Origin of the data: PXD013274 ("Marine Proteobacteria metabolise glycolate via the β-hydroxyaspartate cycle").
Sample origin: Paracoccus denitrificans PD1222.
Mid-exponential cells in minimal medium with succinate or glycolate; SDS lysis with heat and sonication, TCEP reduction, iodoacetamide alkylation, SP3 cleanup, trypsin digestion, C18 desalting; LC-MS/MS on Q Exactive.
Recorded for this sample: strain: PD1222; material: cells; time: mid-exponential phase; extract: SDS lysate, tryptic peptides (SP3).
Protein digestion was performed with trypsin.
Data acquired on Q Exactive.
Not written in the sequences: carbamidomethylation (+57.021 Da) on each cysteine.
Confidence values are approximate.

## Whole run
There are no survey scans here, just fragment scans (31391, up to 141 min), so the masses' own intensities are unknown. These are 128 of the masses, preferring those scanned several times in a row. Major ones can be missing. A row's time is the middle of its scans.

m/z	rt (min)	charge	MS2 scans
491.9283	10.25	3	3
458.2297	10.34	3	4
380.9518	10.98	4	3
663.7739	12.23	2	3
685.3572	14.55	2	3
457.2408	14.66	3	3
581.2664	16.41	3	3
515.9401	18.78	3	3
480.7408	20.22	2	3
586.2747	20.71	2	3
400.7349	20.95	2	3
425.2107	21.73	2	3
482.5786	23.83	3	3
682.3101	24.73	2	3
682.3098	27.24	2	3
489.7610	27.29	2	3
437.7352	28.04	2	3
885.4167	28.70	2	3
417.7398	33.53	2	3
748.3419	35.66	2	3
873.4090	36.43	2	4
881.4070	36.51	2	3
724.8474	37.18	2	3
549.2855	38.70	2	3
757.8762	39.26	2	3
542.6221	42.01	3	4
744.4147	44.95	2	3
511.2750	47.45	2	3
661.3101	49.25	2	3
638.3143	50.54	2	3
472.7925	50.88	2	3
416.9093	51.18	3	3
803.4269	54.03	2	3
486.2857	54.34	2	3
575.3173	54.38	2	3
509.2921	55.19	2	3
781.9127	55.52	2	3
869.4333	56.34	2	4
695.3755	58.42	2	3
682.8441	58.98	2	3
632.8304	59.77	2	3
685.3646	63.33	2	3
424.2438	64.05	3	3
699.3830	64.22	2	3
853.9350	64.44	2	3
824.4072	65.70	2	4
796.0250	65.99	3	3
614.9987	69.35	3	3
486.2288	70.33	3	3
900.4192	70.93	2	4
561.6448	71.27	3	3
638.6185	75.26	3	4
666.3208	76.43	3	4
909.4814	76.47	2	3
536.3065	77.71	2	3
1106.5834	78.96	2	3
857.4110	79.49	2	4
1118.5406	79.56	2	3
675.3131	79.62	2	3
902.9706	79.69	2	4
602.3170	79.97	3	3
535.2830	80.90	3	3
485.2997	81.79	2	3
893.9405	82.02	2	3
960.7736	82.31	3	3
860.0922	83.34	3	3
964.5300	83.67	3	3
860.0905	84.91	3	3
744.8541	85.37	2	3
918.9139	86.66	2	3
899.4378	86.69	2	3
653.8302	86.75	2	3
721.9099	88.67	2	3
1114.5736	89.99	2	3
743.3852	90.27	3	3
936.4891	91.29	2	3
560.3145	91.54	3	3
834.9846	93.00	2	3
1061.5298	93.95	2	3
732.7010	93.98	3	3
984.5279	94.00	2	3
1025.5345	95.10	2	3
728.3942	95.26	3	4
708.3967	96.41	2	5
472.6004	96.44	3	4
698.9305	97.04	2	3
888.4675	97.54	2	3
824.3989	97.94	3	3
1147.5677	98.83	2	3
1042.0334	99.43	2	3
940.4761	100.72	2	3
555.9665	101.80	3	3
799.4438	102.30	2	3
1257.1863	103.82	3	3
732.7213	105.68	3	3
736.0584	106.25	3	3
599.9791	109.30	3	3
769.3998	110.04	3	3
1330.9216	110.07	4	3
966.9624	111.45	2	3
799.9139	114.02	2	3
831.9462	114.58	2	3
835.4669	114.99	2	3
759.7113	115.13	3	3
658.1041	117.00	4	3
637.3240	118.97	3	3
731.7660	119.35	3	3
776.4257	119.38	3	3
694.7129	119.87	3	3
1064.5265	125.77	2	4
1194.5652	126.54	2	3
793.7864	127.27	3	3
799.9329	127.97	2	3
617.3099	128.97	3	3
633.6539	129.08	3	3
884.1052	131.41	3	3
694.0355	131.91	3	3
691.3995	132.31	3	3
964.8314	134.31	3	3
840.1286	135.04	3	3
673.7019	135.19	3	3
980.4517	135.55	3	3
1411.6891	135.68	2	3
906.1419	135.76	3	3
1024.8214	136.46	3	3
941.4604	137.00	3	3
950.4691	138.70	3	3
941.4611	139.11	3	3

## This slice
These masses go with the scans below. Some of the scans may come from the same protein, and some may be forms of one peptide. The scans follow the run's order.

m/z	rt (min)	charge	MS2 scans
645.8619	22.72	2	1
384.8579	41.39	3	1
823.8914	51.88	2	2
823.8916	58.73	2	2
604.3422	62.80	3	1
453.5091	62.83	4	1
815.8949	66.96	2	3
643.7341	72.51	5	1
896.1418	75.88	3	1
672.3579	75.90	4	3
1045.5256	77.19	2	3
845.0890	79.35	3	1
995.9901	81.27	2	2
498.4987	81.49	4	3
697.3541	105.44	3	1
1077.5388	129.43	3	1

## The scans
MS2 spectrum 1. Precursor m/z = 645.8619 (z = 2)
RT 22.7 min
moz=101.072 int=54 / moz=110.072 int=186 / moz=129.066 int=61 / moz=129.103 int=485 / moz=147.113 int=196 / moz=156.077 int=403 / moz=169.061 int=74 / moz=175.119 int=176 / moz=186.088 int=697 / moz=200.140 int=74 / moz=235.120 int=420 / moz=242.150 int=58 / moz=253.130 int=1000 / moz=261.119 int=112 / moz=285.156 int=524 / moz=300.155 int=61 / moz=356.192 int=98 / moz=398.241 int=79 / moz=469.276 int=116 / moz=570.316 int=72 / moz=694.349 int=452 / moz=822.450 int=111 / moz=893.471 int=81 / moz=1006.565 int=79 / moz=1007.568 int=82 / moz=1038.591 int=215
Explained peaks:
immonium Q: 101.07
immonium H: 110.07
y(1): 156.08
b(2)-NH3: 169.06
b(2): 186.09
AK internal: 200.14
y(2)-H2O: 235.12
y(2): 253.13
b(3): 285.16
b(4): 398.24
b(5): 469.28
y(7): 694.35
y(8): 822.45
y(9): 893.47
y(10): 1006.57
y(10) 13C: 1007.57
b(11): 1038.59
ID: GQVLAKPGSVTPH (near certain, 99%)

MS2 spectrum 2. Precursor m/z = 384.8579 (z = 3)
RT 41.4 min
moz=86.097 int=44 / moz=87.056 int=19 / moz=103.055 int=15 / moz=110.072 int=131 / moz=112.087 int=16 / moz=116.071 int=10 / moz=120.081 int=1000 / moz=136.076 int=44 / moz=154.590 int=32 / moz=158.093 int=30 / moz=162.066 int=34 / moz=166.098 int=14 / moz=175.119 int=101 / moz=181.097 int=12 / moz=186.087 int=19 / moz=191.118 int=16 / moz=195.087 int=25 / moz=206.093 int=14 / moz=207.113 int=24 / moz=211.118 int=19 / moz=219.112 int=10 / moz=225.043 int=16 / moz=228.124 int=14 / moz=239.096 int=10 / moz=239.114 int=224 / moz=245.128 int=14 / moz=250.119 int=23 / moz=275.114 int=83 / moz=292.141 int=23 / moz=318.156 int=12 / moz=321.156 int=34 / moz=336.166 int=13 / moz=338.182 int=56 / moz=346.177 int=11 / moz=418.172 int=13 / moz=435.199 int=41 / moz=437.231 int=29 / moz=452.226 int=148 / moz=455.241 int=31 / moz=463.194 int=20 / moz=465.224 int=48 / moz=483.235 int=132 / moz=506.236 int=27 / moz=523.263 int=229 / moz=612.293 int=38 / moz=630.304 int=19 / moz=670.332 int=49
Explained peaks:
immonium N: 87.06
immonium H: 110.07
immonium R-NH3: 112.09
immonium F: 120.08
immonium Y: 136.08
y(1)-NH3: 158.09
y(1): 175.12
AN internal: 186.09
FA-CO internal: 191.12
a(2): 211.12
FA internal: 219.11
b(2): 239.11
PF internal: 245.13
b(3)-H2O: 318.16
y(2)-NH3: 321.16
b(3): 336.17
y(2): 338.18
TPF internal: 346.18
y(3)-NH3: 435.20
y(3): 452.23
a(4): 455.24
b(4)-H2O: 465.22
b(4): 483.24
y(4)-NH3: 506.24
y(4): 523.26
b(5)-H2O: 612.29
b(5): 630.30
y(5): 670.33
ID: HTPFFANYR (near certain, 99%)

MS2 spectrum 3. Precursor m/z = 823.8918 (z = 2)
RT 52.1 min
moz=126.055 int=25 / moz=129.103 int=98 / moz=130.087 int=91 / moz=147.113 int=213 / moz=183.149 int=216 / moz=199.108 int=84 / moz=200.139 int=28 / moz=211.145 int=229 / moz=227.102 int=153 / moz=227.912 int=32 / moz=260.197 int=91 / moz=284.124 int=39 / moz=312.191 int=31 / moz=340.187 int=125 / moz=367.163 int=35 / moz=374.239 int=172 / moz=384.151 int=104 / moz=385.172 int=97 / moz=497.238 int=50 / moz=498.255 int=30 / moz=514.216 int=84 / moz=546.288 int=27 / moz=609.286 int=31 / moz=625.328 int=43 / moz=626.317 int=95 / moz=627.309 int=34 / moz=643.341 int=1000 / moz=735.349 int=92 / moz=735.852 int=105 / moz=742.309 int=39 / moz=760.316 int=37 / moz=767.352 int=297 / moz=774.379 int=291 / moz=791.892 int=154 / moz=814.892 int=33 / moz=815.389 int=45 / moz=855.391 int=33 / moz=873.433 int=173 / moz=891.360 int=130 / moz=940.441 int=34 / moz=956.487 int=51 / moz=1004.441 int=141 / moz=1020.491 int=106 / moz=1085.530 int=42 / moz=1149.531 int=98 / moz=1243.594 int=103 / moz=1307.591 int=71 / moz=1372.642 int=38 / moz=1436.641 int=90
Explained peaks:
y(1)-H2O: 129.10
y(1)-NH3: 130.09
y(1): 147.11
a(2): 183.15
PE-CO internal: 199.11
b(2): 211.15
PE internal: 227.10
y(2): 260.20
PEG internal: 284.12
a(3): 312.19
b(3): 340.19
y(3): 374.24
PGDN internal: 384.15
PEGT internal: 385.17
PGDNL internal: 497.24
b(5): 498.26
PEGTE internal: 514.22
y(5): 546.29
b(6)-H2O: 609.29
y(6)-H2O: 625.33
y(6)-NH3: 626.32
y(6): 643.34
y(14)-CH4SO^2+: 735.35
y(14)-CH4SO^2+ 13C: 735.85
y(14)^2+: 767.35
y(7): 774.38
parent-CH4SO^2+: 791.89
parent-H2O^2+: 814.89
parent-NH3^2+: 815.39
b(8)-H2O: 855.39
b(9)-CH4SO: 940.44
y(9)-CH4SO: 956.49
b(9): 1004.44
y(9): 1020.49
y(10)-CH4SO: 1085.53
y(10): 1149.53
y(12)-CH4SO: 1243.59
y(12): 1307.59
y(13)-CH4SO: 1372.64
y(13): 1436.64
ID: LPEGTEM[Oxidation]VMPGDNLK (near certain, 99%)

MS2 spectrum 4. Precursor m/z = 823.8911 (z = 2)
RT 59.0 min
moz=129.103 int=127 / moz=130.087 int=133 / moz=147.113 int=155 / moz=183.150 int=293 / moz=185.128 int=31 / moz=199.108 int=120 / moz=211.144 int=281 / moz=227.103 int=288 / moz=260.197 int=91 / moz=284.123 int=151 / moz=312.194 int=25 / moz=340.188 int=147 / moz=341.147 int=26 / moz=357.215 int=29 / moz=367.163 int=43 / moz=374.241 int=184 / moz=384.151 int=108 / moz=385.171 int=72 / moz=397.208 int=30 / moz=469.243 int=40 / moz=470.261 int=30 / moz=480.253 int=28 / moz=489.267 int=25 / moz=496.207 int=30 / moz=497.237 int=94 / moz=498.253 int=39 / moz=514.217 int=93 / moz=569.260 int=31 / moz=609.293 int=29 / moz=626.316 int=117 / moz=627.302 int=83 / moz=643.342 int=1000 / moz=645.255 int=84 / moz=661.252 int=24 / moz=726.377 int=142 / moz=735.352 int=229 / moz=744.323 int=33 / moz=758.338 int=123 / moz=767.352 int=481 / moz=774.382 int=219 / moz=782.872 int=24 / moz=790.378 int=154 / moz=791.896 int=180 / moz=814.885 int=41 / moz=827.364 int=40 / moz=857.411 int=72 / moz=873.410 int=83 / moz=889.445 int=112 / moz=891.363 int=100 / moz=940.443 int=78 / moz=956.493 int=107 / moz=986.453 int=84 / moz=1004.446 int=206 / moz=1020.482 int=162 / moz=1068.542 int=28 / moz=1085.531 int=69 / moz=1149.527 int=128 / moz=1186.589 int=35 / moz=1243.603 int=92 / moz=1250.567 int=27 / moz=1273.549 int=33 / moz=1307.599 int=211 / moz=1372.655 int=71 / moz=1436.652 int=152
Same precursor as scan 3, but 7 min later. A modification may sit on another residue here, which would move the fragments between the two sites. The peaks in common include scan 3's y(2), y(3), y(6), y(9), y(10), y(12), y(13) and y(14)^2+.
Explained peaks:
y(1)-H2O: 129.10
y(1)-NH3: 130.09
y(1): 147.11
a(2): 183.15
PE-CO internal: 199.11
b(2): 211.14
PE internal: 227.10
y(2): 260.20
PEG internal: 284.12
a(3): 312.19
b(3): 340.19
y(3)-NH3: 357.22
y(3): 374.24
PGDN internal: 384.15
PEGT internal: 385.17
b(4): 397.21
a(5): 470.26
y(4): 489.27
PGDNL internal: 497.24
b(5): 498.25
PEGTE internal: 514.22
b(6)-H2O: 609.29
y(6)-NH3: 626.32
b(6): 627.30
y(6): 643.34
PEGTEM internal: 645.26
y(7)-CH4SO: 726.38
y(14)-CH4SO^2+: 735.35
b(7): 758.34
y(14)^2+: 767.35
y(7): 790.38
parent-CH4SO^2+: 791.90
parent-H2O^2+: 814.89
b(8): 857.41
y(8): 889.45
b(9)-CH4SO: 940.44
y(9)-CH4SO: 956.49
b(9): 1004.45
y(9): 1020.48
y(10)-CH4SO: 1085.53
y(10): 1149.53
y(12)-CH4SO: 1243.60
y(11): 1250.57
b(12): 1273.55
y(12): 1307.60
y(13): 1436.65
ID: LPEGTEMVM[Oxidation]PGDNLK (near certain, 99%)

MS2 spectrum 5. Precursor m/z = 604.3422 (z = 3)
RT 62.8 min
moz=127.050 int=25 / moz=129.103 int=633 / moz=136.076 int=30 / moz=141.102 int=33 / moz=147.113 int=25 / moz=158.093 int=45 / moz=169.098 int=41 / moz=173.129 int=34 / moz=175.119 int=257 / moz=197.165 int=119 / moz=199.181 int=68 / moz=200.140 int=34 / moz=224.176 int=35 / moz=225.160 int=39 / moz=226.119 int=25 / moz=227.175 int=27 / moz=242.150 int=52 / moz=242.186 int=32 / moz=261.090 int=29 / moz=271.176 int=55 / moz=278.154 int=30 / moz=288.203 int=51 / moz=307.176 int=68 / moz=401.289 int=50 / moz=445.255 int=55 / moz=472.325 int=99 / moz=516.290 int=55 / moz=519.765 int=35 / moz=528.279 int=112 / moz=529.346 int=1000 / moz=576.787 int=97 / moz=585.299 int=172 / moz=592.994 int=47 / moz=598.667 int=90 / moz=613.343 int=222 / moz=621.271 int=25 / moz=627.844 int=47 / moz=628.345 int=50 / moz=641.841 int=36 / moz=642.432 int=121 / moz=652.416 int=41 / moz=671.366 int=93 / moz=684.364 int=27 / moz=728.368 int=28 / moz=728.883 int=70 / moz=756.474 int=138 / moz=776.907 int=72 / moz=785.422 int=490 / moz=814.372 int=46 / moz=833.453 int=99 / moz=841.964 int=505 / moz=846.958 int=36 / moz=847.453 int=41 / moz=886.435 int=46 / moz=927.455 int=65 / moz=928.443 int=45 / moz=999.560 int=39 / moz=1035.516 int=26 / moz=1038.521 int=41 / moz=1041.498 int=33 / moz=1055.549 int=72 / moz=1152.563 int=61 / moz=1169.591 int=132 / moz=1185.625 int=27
Explained peaks:
y(1)-NH3: 158.09
y(1): 175.12
LL-CO internal: 199.18
b(2)-H2O: 224.18
b(2)-NH3: 225.16
LL internal: 227.18
IGA internal: 242.15
b(2): 242.19
y(2)-NH3: 271.18
y(2): 288.20
y(3): 401.29
y(4): 472.33
b(10)-NH3^2+: 519.77
b(10)^2+: 528.28
y(5): 529.35
b(11)-NH3^2+: 576.79
b(11)^2+: 585.30
parent-NH3^3+: 598.67
b(12)^2+: 641.84
y(6): 642.43
y(13)^2+: 671.37
y(14)^2+: 728.88
y(7): 756.47
y(15)-NH3^2+: 776.91
y(15)^2+: 785.42
y(16)-NH3^2+: 833.45
y(16)^2+: 841.96
y(10): 999.56
b(10)-NH3: 1038.52
b(10): 1055.55
b(11)-NH3: 1152.56
b(11): 1169.59
y(12): 1185.63
ID: KLLDRGEAGDNIGALLR (near certain, 99%)
Probably co-isolated: GDMEAATVFGTDPAAQAR/3 at m/z 603.28, with y(4) 445.26, y(5) 516.29, y(6) 613.34, y(7) 728.37, y(9) 886.44

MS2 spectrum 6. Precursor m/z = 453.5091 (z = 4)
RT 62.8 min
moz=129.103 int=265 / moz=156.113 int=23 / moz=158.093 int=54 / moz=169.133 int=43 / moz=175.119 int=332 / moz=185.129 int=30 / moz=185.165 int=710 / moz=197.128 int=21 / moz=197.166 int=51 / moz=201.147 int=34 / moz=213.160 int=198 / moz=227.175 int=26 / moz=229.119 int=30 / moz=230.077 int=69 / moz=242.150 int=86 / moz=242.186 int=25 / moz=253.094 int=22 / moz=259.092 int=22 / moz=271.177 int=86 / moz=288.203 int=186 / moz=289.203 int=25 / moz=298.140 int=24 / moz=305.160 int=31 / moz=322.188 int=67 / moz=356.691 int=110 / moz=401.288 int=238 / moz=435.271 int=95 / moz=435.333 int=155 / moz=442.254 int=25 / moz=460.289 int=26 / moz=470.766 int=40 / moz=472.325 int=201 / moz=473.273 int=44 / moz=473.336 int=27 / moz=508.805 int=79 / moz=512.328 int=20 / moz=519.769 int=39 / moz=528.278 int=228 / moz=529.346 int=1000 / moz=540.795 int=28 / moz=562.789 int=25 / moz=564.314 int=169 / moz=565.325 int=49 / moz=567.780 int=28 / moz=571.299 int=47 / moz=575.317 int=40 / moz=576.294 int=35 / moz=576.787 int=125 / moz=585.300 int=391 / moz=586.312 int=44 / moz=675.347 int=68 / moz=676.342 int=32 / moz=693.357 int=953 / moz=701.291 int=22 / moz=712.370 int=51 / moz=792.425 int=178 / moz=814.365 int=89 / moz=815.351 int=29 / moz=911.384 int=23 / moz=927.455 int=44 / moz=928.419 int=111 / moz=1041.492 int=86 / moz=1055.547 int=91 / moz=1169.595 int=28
Same neutral mass as scan 5, at another charge and at about the same time. Shared peaks include that scan's b(10)^2+, b(11), b(11)^2+, y(1), y(2), y(3), y(4) and y(5).
Explained peaks:
y(1)-NH3: 158.09
b(3)-H2O^2+: 169.13
y(1): 175.12
AL internal: 185.13
y(3)^2+: 201.15
LL internal: 227.18
LD internal: 229.12
DN internal: 230.08
IGA internal: 242.15
b(2): 242.19
y(2)-NH3: 271.18
y(2): 288.20
y(3): 401.29
b(8)^2+: 442.25
b(9)^2+: 470.77
y(4): 472.33
b(10)-NH3^2+: 519.77
b(10)^2+: 528.28
y(5): 529.35
b(11)-H2O^2+: 576.29
b(11)-NH3^2+: 576.79
b(11)^2+: 585.30
b(10): 1055.55
b(11): 1169.60
ID: KLLDRGEAGDNIGALLR (near certain, 99%)

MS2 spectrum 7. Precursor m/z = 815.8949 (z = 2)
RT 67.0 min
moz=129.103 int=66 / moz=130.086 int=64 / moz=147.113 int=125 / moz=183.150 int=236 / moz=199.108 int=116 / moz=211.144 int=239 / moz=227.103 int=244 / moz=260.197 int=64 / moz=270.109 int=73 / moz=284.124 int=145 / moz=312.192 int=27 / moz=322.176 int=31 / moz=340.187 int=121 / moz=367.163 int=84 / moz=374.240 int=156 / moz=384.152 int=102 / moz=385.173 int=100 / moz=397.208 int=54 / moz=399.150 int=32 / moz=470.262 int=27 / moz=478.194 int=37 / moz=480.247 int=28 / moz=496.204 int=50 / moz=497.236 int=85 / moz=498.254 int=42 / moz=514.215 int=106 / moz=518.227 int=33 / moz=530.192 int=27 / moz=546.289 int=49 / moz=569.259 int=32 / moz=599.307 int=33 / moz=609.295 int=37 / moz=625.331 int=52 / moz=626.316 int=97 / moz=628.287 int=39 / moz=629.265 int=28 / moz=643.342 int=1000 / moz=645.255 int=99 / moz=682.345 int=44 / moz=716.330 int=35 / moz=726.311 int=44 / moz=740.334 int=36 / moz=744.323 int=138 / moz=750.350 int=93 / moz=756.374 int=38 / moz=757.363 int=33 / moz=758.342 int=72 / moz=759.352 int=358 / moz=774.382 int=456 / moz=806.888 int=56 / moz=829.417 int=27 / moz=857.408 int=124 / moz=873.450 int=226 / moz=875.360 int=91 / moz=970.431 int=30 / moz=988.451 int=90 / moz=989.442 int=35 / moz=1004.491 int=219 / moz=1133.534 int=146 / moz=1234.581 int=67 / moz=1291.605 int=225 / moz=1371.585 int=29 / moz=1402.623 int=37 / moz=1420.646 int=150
Compared with scan 4, this peptide measures about 15.99 Da lighter. The peaks in common include that scan's b(4), b(5), b(7), b(8), y(1), y(2), y(3) and y(6). Moved by the same mass: that scan's b(9) to 988.45, y(7) to 774.38, y(8) to 873.45, y(9) to 1004.49, y(10) to 1133.53.
Explained peaks:
y(1)-H2O: 129.10
y(1)-NH3: 130.09
y(1): 147.11
a(2): 183.15
PE-CO internal: 199.11
b(2): 211.14
PE internal: 227.10
y(2): 260.20
PGD internal: 270.11
PEG internal: 284.12
a(3): 312.19
b(3)-H2O: 322.18
b(3): 340.19
y(3): 374.24
PGDN internal: 384.15
PEGT internal: 385.17
b(4): 397.21
a(5): 470.26
b(5)-H2O: 480.25
PGDNL internal: 497.24
b(5): 498.25
PEGTE internal: 514.22
y(5): 546.29
y(6)-H2O: 625.33
y(6)-NH3: 626.32
y(6): 643.34
PEGTEM internal: 645.26
b(7)-H2O: 740.33
y(14)-H2O^2+: 750.35
y(7)-H2O: 756.37
y(7)-NH3: 757.36
b(7): 758.34
y(14)^2+: 759.35
y(7): 774.38
parent-H2O^2+: 806.89
a(8): 829.42
b(8): 857.41
y(8): 873.45
b(9)-H2O: 970.43
b(9): 988.45
y(9): 1004.49
y(10): 1133.53
y(11): 1234.58
y(12): 1291.61
b(13): 1371.59
y(13)-H2O: 1402.62
y(13): 1420.65
ID: LPEGTEMVMPGDNLK (near certain, 99%)

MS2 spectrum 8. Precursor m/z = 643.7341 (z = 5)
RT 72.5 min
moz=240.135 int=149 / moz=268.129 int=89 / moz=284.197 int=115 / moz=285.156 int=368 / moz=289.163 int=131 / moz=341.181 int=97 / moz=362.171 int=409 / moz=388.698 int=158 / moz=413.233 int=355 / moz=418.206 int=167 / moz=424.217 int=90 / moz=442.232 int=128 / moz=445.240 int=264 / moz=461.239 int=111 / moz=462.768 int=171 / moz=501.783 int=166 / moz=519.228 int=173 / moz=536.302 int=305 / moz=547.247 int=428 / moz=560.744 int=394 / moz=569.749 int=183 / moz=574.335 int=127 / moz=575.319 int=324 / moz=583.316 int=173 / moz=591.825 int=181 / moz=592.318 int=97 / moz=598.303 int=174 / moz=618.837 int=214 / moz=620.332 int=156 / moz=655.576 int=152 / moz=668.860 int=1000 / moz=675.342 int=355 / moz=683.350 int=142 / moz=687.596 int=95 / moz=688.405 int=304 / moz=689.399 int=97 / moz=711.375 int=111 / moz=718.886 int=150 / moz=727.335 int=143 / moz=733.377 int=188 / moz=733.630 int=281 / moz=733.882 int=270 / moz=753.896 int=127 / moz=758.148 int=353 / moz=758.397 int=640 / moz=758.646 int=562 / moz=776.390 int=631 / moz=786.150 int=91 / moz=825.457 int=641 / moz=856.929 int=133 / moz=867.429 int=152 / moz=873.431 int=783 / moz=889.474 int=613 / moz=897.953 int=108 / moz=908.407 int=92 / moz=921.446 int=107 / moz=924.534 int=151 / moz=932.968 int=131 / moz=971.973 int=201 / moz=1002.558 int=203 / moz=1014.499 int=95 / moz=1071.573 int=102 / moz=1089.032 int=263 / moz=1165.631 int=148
Explained peaks:
b(3)-NH3: 268.13
VLA internal: 284.20
b(3): 285.16
y(3): 289.16
PGSV internal: 341.18
y(7)^2+: 388.70
y(4): 418.21
PGSVT internal: 442.23
y(8)^2+: 445.24
y(9)^2+: 501.78
y(5): 547.25
y(10)^2+: 583.32
y(11)^2+: 618.84
y(6): 675.34
y(12)^2+: 683.35
y(7): 776.39
y(15)^2+: 856.93
y(24)^3+: 873.43
y(8): 889.47
y(16)^2+: 921.45
y(17)^2+: 971.97
y(9): 1002.56
y(19)^2+: 1089.03
y(10): 1165.63
ID: GQVLAKPGSVTPHTEFEAEAYILTKEEGGR (near certain, 99%)
Probably co-isolated: DVFVHISALER/2 at m/z 643.35, with b(3) 362.17, b(4) 461.24, y(5) 575.32, b(5) 598.30, y(7) 825.46

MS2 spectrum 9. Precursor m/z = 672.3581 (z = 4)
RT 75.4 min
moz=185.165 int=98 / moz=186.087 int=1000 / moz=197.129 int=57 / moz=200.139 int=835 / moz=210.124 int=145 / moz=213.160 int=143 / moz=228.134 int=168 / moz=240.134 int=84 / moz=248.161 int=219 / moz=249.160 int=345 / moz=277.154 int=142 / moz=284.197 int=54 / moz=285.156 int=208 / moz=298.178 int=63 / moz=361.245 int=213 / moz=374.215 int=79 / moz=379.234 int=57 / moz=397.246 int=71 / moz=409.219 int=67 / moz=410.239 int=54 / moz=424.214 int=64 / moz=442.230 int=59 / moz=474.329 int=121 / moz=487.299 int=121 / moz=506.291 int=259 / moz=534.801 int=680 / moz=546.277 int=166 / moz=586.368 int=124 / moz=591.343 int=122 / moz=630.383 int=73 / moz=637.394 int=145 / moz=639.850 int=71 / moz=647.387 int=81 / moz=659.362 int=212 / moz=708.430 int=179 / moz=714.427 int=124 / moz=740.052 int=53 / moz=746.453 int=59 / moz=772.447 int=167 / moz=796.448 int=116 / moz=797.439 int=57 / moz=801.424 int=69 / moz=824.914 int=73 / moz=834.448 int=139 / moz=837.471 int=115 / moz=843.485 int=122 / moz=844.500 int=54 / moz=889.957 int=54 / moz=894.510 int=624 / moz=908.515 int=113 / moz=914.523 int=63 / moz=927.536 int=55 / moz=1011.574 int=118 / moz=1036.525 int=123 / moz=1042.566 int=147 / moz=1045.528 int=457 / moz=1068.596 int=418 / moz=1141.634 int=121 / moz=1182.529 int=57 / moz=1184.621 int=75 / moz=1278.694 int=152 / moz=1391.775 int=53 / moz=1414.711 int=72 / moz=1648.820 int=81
Compared with scan 8, this peptide measures about 528.23 Da lighter. The peaks in common include that scan's b(3). Shifted by that mass, divided by the ion's charge: scan 8's y(7) to 248.16 (y(2) here), y(8) to 361.25 (y(3) here), y(9) to 474.33 (y(4) here), y(10) to 637.39 (y(5) here), y(19)^2+ to 824.91 (y(14)^2+ here).
Explained peaks:
b(2): 186.09
y(2): 248.16
VLA internal: 284.20
b(3): 285.16
VTP internal: 298.18
y(3): 361.25
PGSVT internal: 442.23
y(4): 474.33
y(5): 637.39
y(6): 708.43
y(20)^3+: 740.05
y(22)^3+: 801.42
y(14)^2+: 824.91
y(23)^3+: 834.45
y(7): 837.47
b(17)^2+: 889.96
y(8): 908.52
y(19)-H2O^2+: 1036.53
y(19)^2+: 1045.53
y(10): 1184.62
y(12): 1414.71
y(14): 1648.82
ID: GQVLAKPGSVTPHTEFEAEAYILTK (near certain, 99%)
Probably co-isolated: YLGPAALLHAYR/2 at m/z 672.87, with b(2) 277.15, y(3) 409.22, y(4) 546.28, y(5) 659.36, y(6) 772.45, y(7) 843.49, y(8) 914.52, y(9) 1011.57, y(10) 1068.60

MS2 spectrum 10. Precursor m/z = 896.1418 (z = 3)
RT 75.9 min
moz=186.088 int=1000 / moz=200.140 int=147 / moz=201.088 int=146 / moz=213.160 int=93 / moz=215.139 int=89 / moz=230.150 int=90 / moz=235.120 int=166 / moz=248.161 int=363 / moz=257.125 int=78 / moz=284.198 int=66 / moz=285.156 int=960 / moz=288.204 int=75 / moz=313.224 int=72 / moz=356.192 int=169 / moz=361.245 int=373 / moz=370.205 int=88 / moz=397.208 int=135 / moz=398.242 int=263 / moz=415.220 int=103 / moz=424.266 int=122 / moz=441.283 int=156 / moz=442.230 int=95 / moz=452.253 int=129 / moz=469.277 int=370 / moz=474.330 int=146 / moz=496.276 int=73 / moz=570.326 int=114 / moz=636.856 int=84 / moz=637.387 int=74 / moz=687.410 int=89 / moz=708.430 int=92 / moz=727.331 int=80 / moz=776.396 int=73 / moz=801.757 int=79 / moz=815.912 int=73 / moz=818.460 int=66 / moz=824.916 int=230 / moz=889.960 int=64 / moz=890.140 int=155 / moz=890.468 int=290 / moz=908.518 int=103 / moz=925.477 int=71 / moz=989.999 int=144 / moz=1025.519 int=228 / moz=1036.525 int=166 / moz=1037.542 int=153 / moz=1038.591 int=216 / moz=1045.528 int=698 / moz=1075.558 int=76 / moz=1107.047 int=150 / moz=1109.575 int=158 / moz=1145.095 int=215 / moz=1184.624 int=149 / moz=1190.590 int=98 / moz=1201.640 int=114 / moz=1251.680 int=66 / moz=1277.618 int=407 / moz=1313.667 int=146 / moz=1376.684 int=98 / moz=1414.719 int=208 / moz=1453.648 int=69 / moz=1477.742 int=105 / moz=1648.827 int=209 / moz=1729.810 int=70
The same neutral mass as scan 9, in a different charge state and at about the same time. The peaks in common include that scan's y(5), y(6), y(8), y(10), y(12), y(14), y(14)^2+ and y(19)^2+.
Explained peaks:
b(2): 186.09
AK internal: 200.14
EA internal: 201.09
VL internal: 213.16
LT internal: 215.14
y(2)-H2O: 230.15
PH internal: 235.12
y(2): 248.16
VLA internal: 284.20
b(3): 285.16
LAK internal: 313.22
y(3): 361.25
b(4): 398.24
a(5): 441.28
PGSVT internal: 442.23
b(5)-NH3: 452.25
b(5): 469.28
y(4): 474.33
b(13)^2+: 636.86
y(5): 637.39
y(6): 708.43
y(13)^2+: 776.40
y(14)-H2O^2+: 815.91
y(14)^2+: 824.92
b(17)^2+: 889.96
parent-H2O^3+: 890.14
parent-NH3^3+: 890.47
y(8): 908.52
b(18)^2+: 925.48
b(19)^2+: 990.00
b(20)^2+: 1025.52
y(19)-H2O^2+: 1036.53
b(11): 1038.59
y(19)^2+: 1045.53
b(21)^2+: 1107.05
y(20)^2+: 1109.58
y(21)^2+: 1145.10
y(10): 1184.62
y(22)^2+: 1201.64
y(11): 1313.67
y(12): 1414.72
y(14): 1648.83
ID: GQVLAKPGSVTPHTEFEAEAYILTK (near certain, 99%)

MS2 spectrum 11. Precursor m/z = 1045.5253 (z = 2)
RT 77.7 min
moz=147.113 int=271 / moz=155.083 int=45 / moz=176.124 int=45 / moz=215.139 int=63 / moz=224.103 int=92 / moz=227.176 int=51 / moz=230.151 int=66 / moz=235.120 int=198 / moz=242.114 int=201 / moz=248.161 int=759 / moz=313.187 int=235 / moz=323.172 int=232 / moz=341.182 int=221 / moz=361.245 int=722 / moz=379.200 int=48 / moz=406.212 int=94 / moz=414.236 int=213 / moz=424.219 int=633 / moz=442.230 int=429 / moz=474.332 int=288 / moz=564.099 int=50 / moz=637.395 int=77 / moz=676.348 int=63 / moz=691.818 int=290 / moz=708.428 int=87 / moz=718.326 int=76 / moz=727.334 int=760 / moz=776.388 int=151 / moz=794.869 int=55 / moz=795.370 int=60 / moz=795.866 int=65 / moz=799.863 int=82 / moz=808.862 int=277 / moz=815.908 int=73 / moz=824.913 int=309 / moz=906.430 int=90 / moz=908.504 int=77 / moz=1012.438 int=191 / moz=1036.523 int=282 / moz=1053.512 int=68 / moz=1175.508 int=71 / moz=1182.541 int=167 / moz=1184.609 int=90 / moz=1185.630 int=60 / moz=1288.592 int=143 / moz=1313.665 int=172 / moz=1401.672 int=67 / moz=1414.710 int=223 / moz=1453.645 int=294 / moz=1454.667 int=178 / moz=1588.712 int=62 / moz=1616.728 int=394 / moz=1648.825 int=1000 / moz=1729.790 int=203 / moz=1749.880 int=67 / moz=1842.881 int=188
Against scan 9, the neutral mass is about 596.37 Da lighter. Shared peaks include scan 9's y(4), y(5), y(6), y(8), y(10), y(12), y(14) and y(14)^2+.
Explained peaks:
y(1): 147.11
b(2): 155.08
LT internal: 215.14
b(3)-H2O: 224.10
IL internal: 227.18
y(2)-H2O: 230.15
PH internal: 235.12
b(3): 242.11
y(2): 248.16
a(4): 313.19
b(4)-H2O: 323.17
b(4): 341.18
y(3): 361.25
a(5): 414.24
b(5)-H2O: 424.22
b(5): 442.23
y(4): 474.33
y(5): 637.40
b(7): 676.35
b(13)^2+: 691.82
y(6): 708.43
b(14)-H2O^2+: 718.33
b(14)^2+: 727.33
y(13)^2+: 776.39
b(15)-H2O^2+: 799.86
b(15)^2+: 808.86
y(14)-H2O^2+: 815.91
y(14)^2+: 824.91
b(9): 906.43
y(8): 908.50
parent-H2O^2+: 1036.52
b(10): 1053.51
b(11): 1182.54
y(10): 1184.61
y(11): 1313.67
y(12): 1414.71
b(14): 1453.65
b(15): 1616.73
y(14): 1648.83
b(16): 1729.79
y(15): 1749.88
b(17): 1842.88
ID: PGSVTPHTEFEAEAYILTK (near certain, 99%)

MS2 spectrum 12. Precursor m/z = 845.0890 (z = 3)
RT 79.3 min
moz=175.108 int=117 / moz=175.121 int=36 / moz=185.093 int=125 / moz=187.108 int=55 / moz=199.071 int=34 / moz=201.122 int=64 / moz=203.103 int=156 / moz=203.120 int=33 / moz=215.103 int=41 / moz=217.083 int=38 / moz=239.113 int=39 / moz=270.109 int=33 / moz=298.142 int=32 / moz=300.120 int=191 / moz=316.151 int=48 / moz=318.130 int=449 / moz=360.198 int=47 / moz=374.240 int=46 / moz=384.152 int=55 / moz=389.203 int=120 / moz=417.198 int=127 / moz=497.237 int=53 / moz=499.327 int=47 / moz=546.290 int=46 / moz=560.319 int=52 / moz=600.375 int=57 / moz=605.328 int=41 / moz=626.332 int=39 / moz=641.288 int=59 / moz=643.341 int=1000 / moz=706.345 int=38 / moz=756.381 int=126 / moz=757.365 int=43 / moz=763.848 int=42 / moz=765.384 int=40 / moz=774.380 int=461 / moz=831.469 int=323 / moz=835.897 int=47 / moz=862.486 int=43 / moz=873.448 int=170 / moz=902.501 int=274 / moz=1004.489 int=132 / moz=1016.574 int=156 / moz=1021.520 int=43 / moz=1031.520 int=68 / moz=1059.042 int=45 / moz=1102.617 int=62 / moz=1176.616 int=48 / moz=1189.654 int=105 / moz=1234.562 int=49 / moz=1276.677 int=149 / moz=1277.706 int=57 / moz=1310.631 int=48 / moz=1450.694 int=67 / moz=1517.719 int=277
Compared with scan 7, the neutral mass is about 902.47 Da heavier. Shared peaks include scan 7's y(3), y(5), y(6), y(7), y(8), y(9) and y(11).
Explained peaks:
a(2): 175.11
b(2)-H2O: 185.09
DV-CO internal: 187.11
TD-H2O internal: 199.07
VT internal: 201.12
b(2): 203.10
DV internal: 215.10
TD internal: 217.08
PGD internal: 270.11
TDV-H2O internal: 298.14
b(3)-H2O: 300.12
TDV internal: 316.15
b(3): 318.13
y(3): 374.24
PGDN internal: 384.15
a(4): 389.20
b(4): 417.20
PGDNL internal: 497.24
y(5): 546.29
y(6): 643.34
y(7)-H2O: 756.38
b(8)-H2O: 757.37
b(15)^2+: 765.38
y(7): 774.38
y(8): 873.45
y(9): 1004.49
b(10): 1016.57
y(20)^2+: 1059.04
y(11): 1234.56
y(14): 1517.72
ID: TTDVTGTVKLPEGTEMVMPGDNLK (very likely, 90%)

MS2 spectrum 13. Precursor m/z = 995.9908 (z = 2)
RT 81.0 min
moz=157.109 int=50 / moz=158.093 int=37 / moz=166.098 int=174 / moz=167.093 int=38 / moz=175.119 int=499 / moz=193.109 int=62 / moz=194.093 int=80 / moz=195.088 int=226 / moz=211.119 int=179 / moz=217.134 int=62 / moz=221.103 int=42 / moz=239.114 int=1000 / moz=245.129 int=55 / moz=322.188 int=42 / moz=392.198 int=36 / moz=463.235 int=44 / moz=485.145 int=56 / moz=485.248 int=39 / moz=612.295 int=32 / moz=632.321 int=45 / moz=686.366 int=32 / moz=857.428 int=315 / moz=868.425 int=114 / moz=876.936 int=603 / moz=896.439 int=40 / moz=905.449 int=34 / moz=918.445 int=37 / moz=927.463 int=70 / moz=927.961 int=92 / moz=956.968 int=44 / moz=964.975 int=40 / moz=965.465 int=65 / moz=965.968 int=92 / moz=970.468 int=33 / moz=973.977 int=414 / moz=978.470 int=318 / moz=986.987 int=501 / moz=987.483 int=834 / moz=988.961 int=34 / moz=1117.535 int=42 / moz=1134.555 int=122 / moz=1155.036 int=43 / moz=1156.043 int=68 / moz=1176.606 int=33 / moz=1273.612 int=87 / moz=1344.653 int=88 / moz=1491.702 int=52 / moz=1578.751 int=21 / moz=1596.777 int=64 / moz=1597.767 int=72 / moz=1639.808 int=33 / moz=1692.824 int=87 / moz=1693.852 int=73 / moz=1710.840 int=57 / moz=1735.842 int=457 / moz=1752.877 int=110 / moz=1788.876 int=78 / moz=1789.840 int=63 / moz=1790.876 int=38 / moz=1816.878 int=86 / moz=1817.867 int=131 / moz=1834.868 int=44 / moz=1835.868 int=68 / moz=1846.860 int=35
Relative to scan 2, this peptide measures about 838.42 Da heavier. Shared peaks include scan 2's b(2) and y(1). Moved by the same mass: that scan's y(2) to 1176.61 (y(8) here).
Explained peaks:
y(1)-H2O: 157.11
y(1)-NH3: 158.09
y(1): 175.12
a(2): 211.12
PF-CO internal: 217.13
b(2)-H2O: 221.10
b(2): 239.11
PF internal: 245.13
y(2): 322.19
PFF internal: 392.20
PFFA internal: 463.24
y(3): 485.25
b(5)-H2O: 612.30
y(4): 632.32
y(6): 857.43
y(13)-NH3^2+: 868.43
y(13)^2+: 876.94
y(14)-H2O^2+: 918.45
y(14)^2+: 927.46
y(14)^2+ 13C: 927.96
parent-H2O^2+: 986.99
parent-NH3^2+: 987.48
b(9)-NH3: 1117.54
b(9): 1134.56
y(8): 1176.61
y(9)-NH3: 1273.61
y(10)-NH3: 1344.65
y(11)-NH3: 1491.70
y(13)-NH3: 1735.84
y(13): 1752.88
a(14): 1788.88
b(14): 1816.88
b(14) 13C: 1817.87
ID: HTPFFANYRPQFYFR (near certain, 99%)

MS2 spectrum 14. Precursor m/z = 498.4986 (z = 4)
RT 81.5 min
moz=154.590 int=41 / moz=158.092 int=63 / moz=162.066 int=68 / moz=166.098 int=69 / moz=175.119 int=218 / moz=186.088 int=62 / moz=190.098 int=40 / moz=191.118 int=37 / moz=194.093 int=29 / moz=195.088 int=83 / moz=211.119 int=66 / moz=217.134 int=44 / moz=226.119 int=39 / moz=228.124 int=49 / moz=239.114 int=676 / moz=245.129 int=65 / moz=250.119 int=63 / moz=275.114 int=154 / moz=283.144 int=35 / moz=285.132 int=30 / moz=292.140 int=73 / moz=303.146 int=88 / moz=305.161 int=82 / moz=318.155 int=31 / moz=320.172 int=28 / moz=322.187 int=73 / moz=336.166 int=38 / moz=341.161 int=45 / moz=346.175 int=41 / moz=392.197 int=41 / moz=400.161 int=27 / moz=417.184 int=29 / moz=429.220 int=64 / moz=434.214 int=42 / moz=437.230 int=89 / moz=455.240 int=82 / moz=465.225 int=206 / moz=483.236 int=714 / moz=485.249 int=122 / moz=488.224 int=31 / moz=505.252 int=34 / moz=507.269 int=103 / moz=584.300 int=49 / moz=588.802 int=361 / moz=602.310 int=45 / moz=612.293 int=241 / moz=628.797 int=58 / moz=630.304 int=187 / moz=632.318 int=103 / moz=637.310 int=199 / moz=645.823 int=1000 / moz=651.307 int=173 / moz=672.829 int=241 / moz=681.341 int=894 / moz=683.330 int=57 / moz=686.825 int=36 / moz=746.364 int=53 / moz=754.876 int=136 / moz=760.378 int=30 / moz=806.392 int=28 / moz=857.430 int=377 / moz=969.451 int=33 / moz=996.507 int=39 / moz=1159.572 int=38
Same neutral mass as scan 13, at another charge and at about the same time. The peaks in common include scan 13's b(2), y(1), y(2), y(3), y(4) and y(6).
Explained peaks:
y(1)-NH3: 158.09
y(1): 175.12
AN internal: 186.09
a(2): 211.12
PF-CO internal: 217.13
PQ internal: 226.12
b(2): 239.11
PF internal: 245.13
y(2)-NH3: 305.16
b(3)-H2O: 318.16
YR internal: 320.17
y(2): 322.19
b(3): 336.17
TPF internal: 346.18
PFF internal: 392.20
y(6)^2+: 429.22
NYR internal: 434.21
a(4): 455.24
b(4)-H2O: 465.23
b(4): 483.24
y(3): 485.25
ANYR internal: 505.25
y(7)^2+: 507.27
y(8)^2+: 588.80
a(5): 602.31
b(5)-H2O: 612.29
b(5): 630.30
y(4): 632.32
y(9)-NH3^2+: 637.31
y(9)^2+: 645.82
y(10)-NH3^2+: 672.83
y(10)^2+: 681.34
b(6)-H2O: 683.33
y(11)-NH3^2+: 746.36
y(11)^2+: 754.88
y(5): 760.38
y(6): 857.43
y(7)-NH3: 996.51
y(8)-NH3: 1159.57
ID: HTPFFANYRPQFYFR (near certain, 99%)

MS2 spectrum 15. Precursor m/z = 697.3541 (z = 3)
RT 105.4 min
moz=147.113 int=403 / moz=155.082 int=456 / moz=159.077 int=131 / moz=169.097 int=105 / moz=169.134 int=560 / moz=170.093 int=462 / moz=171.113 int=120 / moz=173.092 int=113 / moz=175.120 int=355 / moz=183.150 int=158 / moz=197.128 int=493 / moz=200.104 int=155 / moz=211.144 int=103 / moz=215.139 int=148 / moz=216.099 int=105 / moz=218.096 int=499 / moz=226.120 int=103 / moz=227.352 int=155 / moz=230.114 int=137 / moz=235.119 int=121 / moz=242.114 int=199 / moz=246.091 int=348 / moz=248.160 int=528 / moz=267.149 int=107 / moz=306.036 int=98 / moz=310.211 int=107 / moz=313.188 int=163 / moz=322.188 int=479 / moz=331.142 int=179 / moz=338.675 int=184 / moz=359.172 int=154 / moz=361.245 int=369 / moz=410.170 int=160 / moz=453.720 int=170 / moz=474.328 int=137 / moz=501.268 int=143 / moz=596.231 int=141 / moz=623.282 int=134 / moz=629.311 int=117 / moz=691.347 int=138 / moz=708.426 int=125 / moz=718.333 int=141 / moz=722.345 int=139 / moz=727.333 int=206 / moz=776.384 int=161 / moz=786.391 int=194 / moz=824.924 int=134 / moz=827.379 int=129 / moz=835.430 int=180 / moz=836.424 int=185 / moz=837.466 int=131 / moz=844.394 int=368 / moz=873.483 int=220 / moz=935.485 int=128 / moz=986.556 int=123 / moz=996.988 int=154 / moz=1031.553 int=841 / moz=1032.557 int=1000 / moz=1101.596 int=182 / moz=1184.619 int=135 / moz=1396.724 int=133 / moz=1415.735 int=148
Same neutral mass as scan 11, in a different charge state, but 28 min later. Shared peaks include scan 11's y(1), y(2), y(3), y(4), y(6), y(10), y(13)^2+ and y(14)^2+.
Explained peaks:
y(1): 147.11
b(2): 155.08
b(3): 242.11
y(2): 248.16
b(7)^2+: 338.68
y(3): 361.25
b(9)^2+: 453.72
y(4): 474.33
parent-H2O^3+: 691.35
y(6): 708.43
b(14)-H2O^2+: 718.33
b(14)^2+: 727.33
y(13)^2+: 776.38
y(14)^2+: 824.92
y(7): 837.47
y(18)^2+: 996.99
y(10): 1184.62
ID: PGSVTPHTEFEAEAYILTK (near certain, 99%)

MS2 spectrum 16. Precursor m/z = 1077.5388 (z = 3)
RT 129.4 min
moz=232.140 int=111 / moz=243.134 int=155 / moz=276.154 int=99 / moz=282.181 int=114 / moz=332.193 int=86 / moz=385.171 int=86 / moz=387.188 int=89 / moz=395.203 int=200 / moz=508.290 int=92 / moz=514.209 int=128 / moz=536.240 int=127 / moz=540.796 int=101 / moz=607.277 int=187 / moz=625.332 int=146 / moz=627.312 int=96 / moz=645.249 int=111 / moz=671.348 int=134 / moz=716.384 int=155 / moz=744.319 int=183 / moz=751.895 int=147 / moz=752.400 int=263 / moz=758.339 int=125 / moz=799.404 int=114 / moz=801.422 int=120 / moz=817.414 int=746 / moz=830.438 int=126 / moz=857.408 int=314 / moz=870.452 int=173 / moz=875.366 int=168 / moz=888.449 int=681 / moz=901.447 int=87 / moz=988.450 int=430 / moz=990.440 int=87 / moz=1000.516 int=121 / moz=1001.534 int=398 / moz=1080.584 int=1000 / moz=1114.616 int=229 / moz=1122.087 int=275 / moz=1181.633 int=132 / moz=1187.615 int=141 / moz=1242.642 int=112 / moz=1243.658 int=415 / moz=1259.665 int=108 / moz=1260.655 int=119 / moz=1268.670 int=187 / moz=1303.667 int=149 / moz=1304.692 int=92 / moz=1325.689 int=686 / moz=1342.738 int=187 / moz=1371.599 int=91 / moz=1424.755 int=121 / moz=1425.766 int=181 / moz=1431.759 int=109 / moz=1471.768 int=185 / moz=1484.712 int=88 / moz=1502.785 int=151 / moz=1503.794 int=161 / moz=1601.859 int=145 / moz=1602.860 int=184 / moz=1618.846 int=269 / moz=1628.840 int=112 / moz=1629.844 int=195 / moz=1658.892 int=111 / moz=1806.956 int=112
Compared with scan 7, the neutral mass is about 1599.82 Da heavier. Shared peaks include that scan's b(7), b(8), b(9) and b(13).
Explained peaks:
EL internal: 243.13
y(2): 276.15
IAP internal: 282.18
PEGT internal: 385.17
y(3)-H2O: 387.19
y(4): 536.24
y(5): 607.28
PGDNLK internal: 625.33
b(7): 758.34
y(7)-H2O: 799.40
y(7): 817.41
b(8): 857.41
y(8): 888.45
b(9): 988.45
y(9): 1001.53
y(10): 1114.62
y(20)^2+: 1122.09
y(21)^2+: 1187.62
y(11): 1243.66
b(24)-H2O^2+: 1303.67
y(12): 1342.74
b(13): 1371.60
y(13): 1471.77
y(14): 1618.85
ID: LPEGTEMVMPGDNLKFEVELIAPIAMEEK (near certain, 98%)

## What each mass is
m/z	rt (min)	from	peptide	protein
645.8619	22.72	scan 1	GQVLAKPGSVTPH	tuf1
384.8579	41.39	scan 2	HTPFFANYR	tuf1
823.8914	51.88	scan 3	LPEGTEM[Oxidation]VMPGDNLK	tuf1
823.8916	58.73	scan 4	LPEGTEMVM[Oxidation]PGDNLK	tuf1
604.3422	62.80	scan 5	KLLDRGEAGDNIGALLR	tuf1
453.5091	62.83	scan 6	KLLDRGEAGDNIGALLR	tuf1
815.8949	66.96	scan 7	LPEGTEMVMPGDNLK	tuf1
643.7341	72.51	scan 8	GQVLAKPGSVTPHTEFEAEAYILTKEEGGR	tuf1
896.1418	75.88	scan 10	GQVLAKPGSVTPHTEFEAEAYILTK	tuf1
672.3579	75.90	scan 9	GQVLAKPGSVTPHTEFEAEAYILTK	tuf1
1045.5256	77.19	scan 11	PGSVTPHTEFEAEAYILTK	tuf1
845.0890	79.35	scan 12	TTDVTGTVKLPEGTEMVMPGDNLK	tuf1
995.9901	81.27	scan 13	HTPFFANYRPQFYFR	tuf1
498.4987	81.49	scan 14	HTPFFANYRPQFYFR	tuf1
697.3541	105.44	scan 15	PGSVTPHTEFEAEAYILTK	tuf1
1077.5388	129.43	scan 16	LPEGTEMVMPGDNLKFEVELIAPIAMEEK	tuf1

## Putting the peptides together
- Scans 1, 2, 3, 4, 5, 6, 7, 8, 9, 10, 11, 12, 13, 14, 15 and 16: 10 peptides of Elongation factor Tu (tuf1, A1B002). These scans cover residues 261-277 and 287-369 of its 391 residues.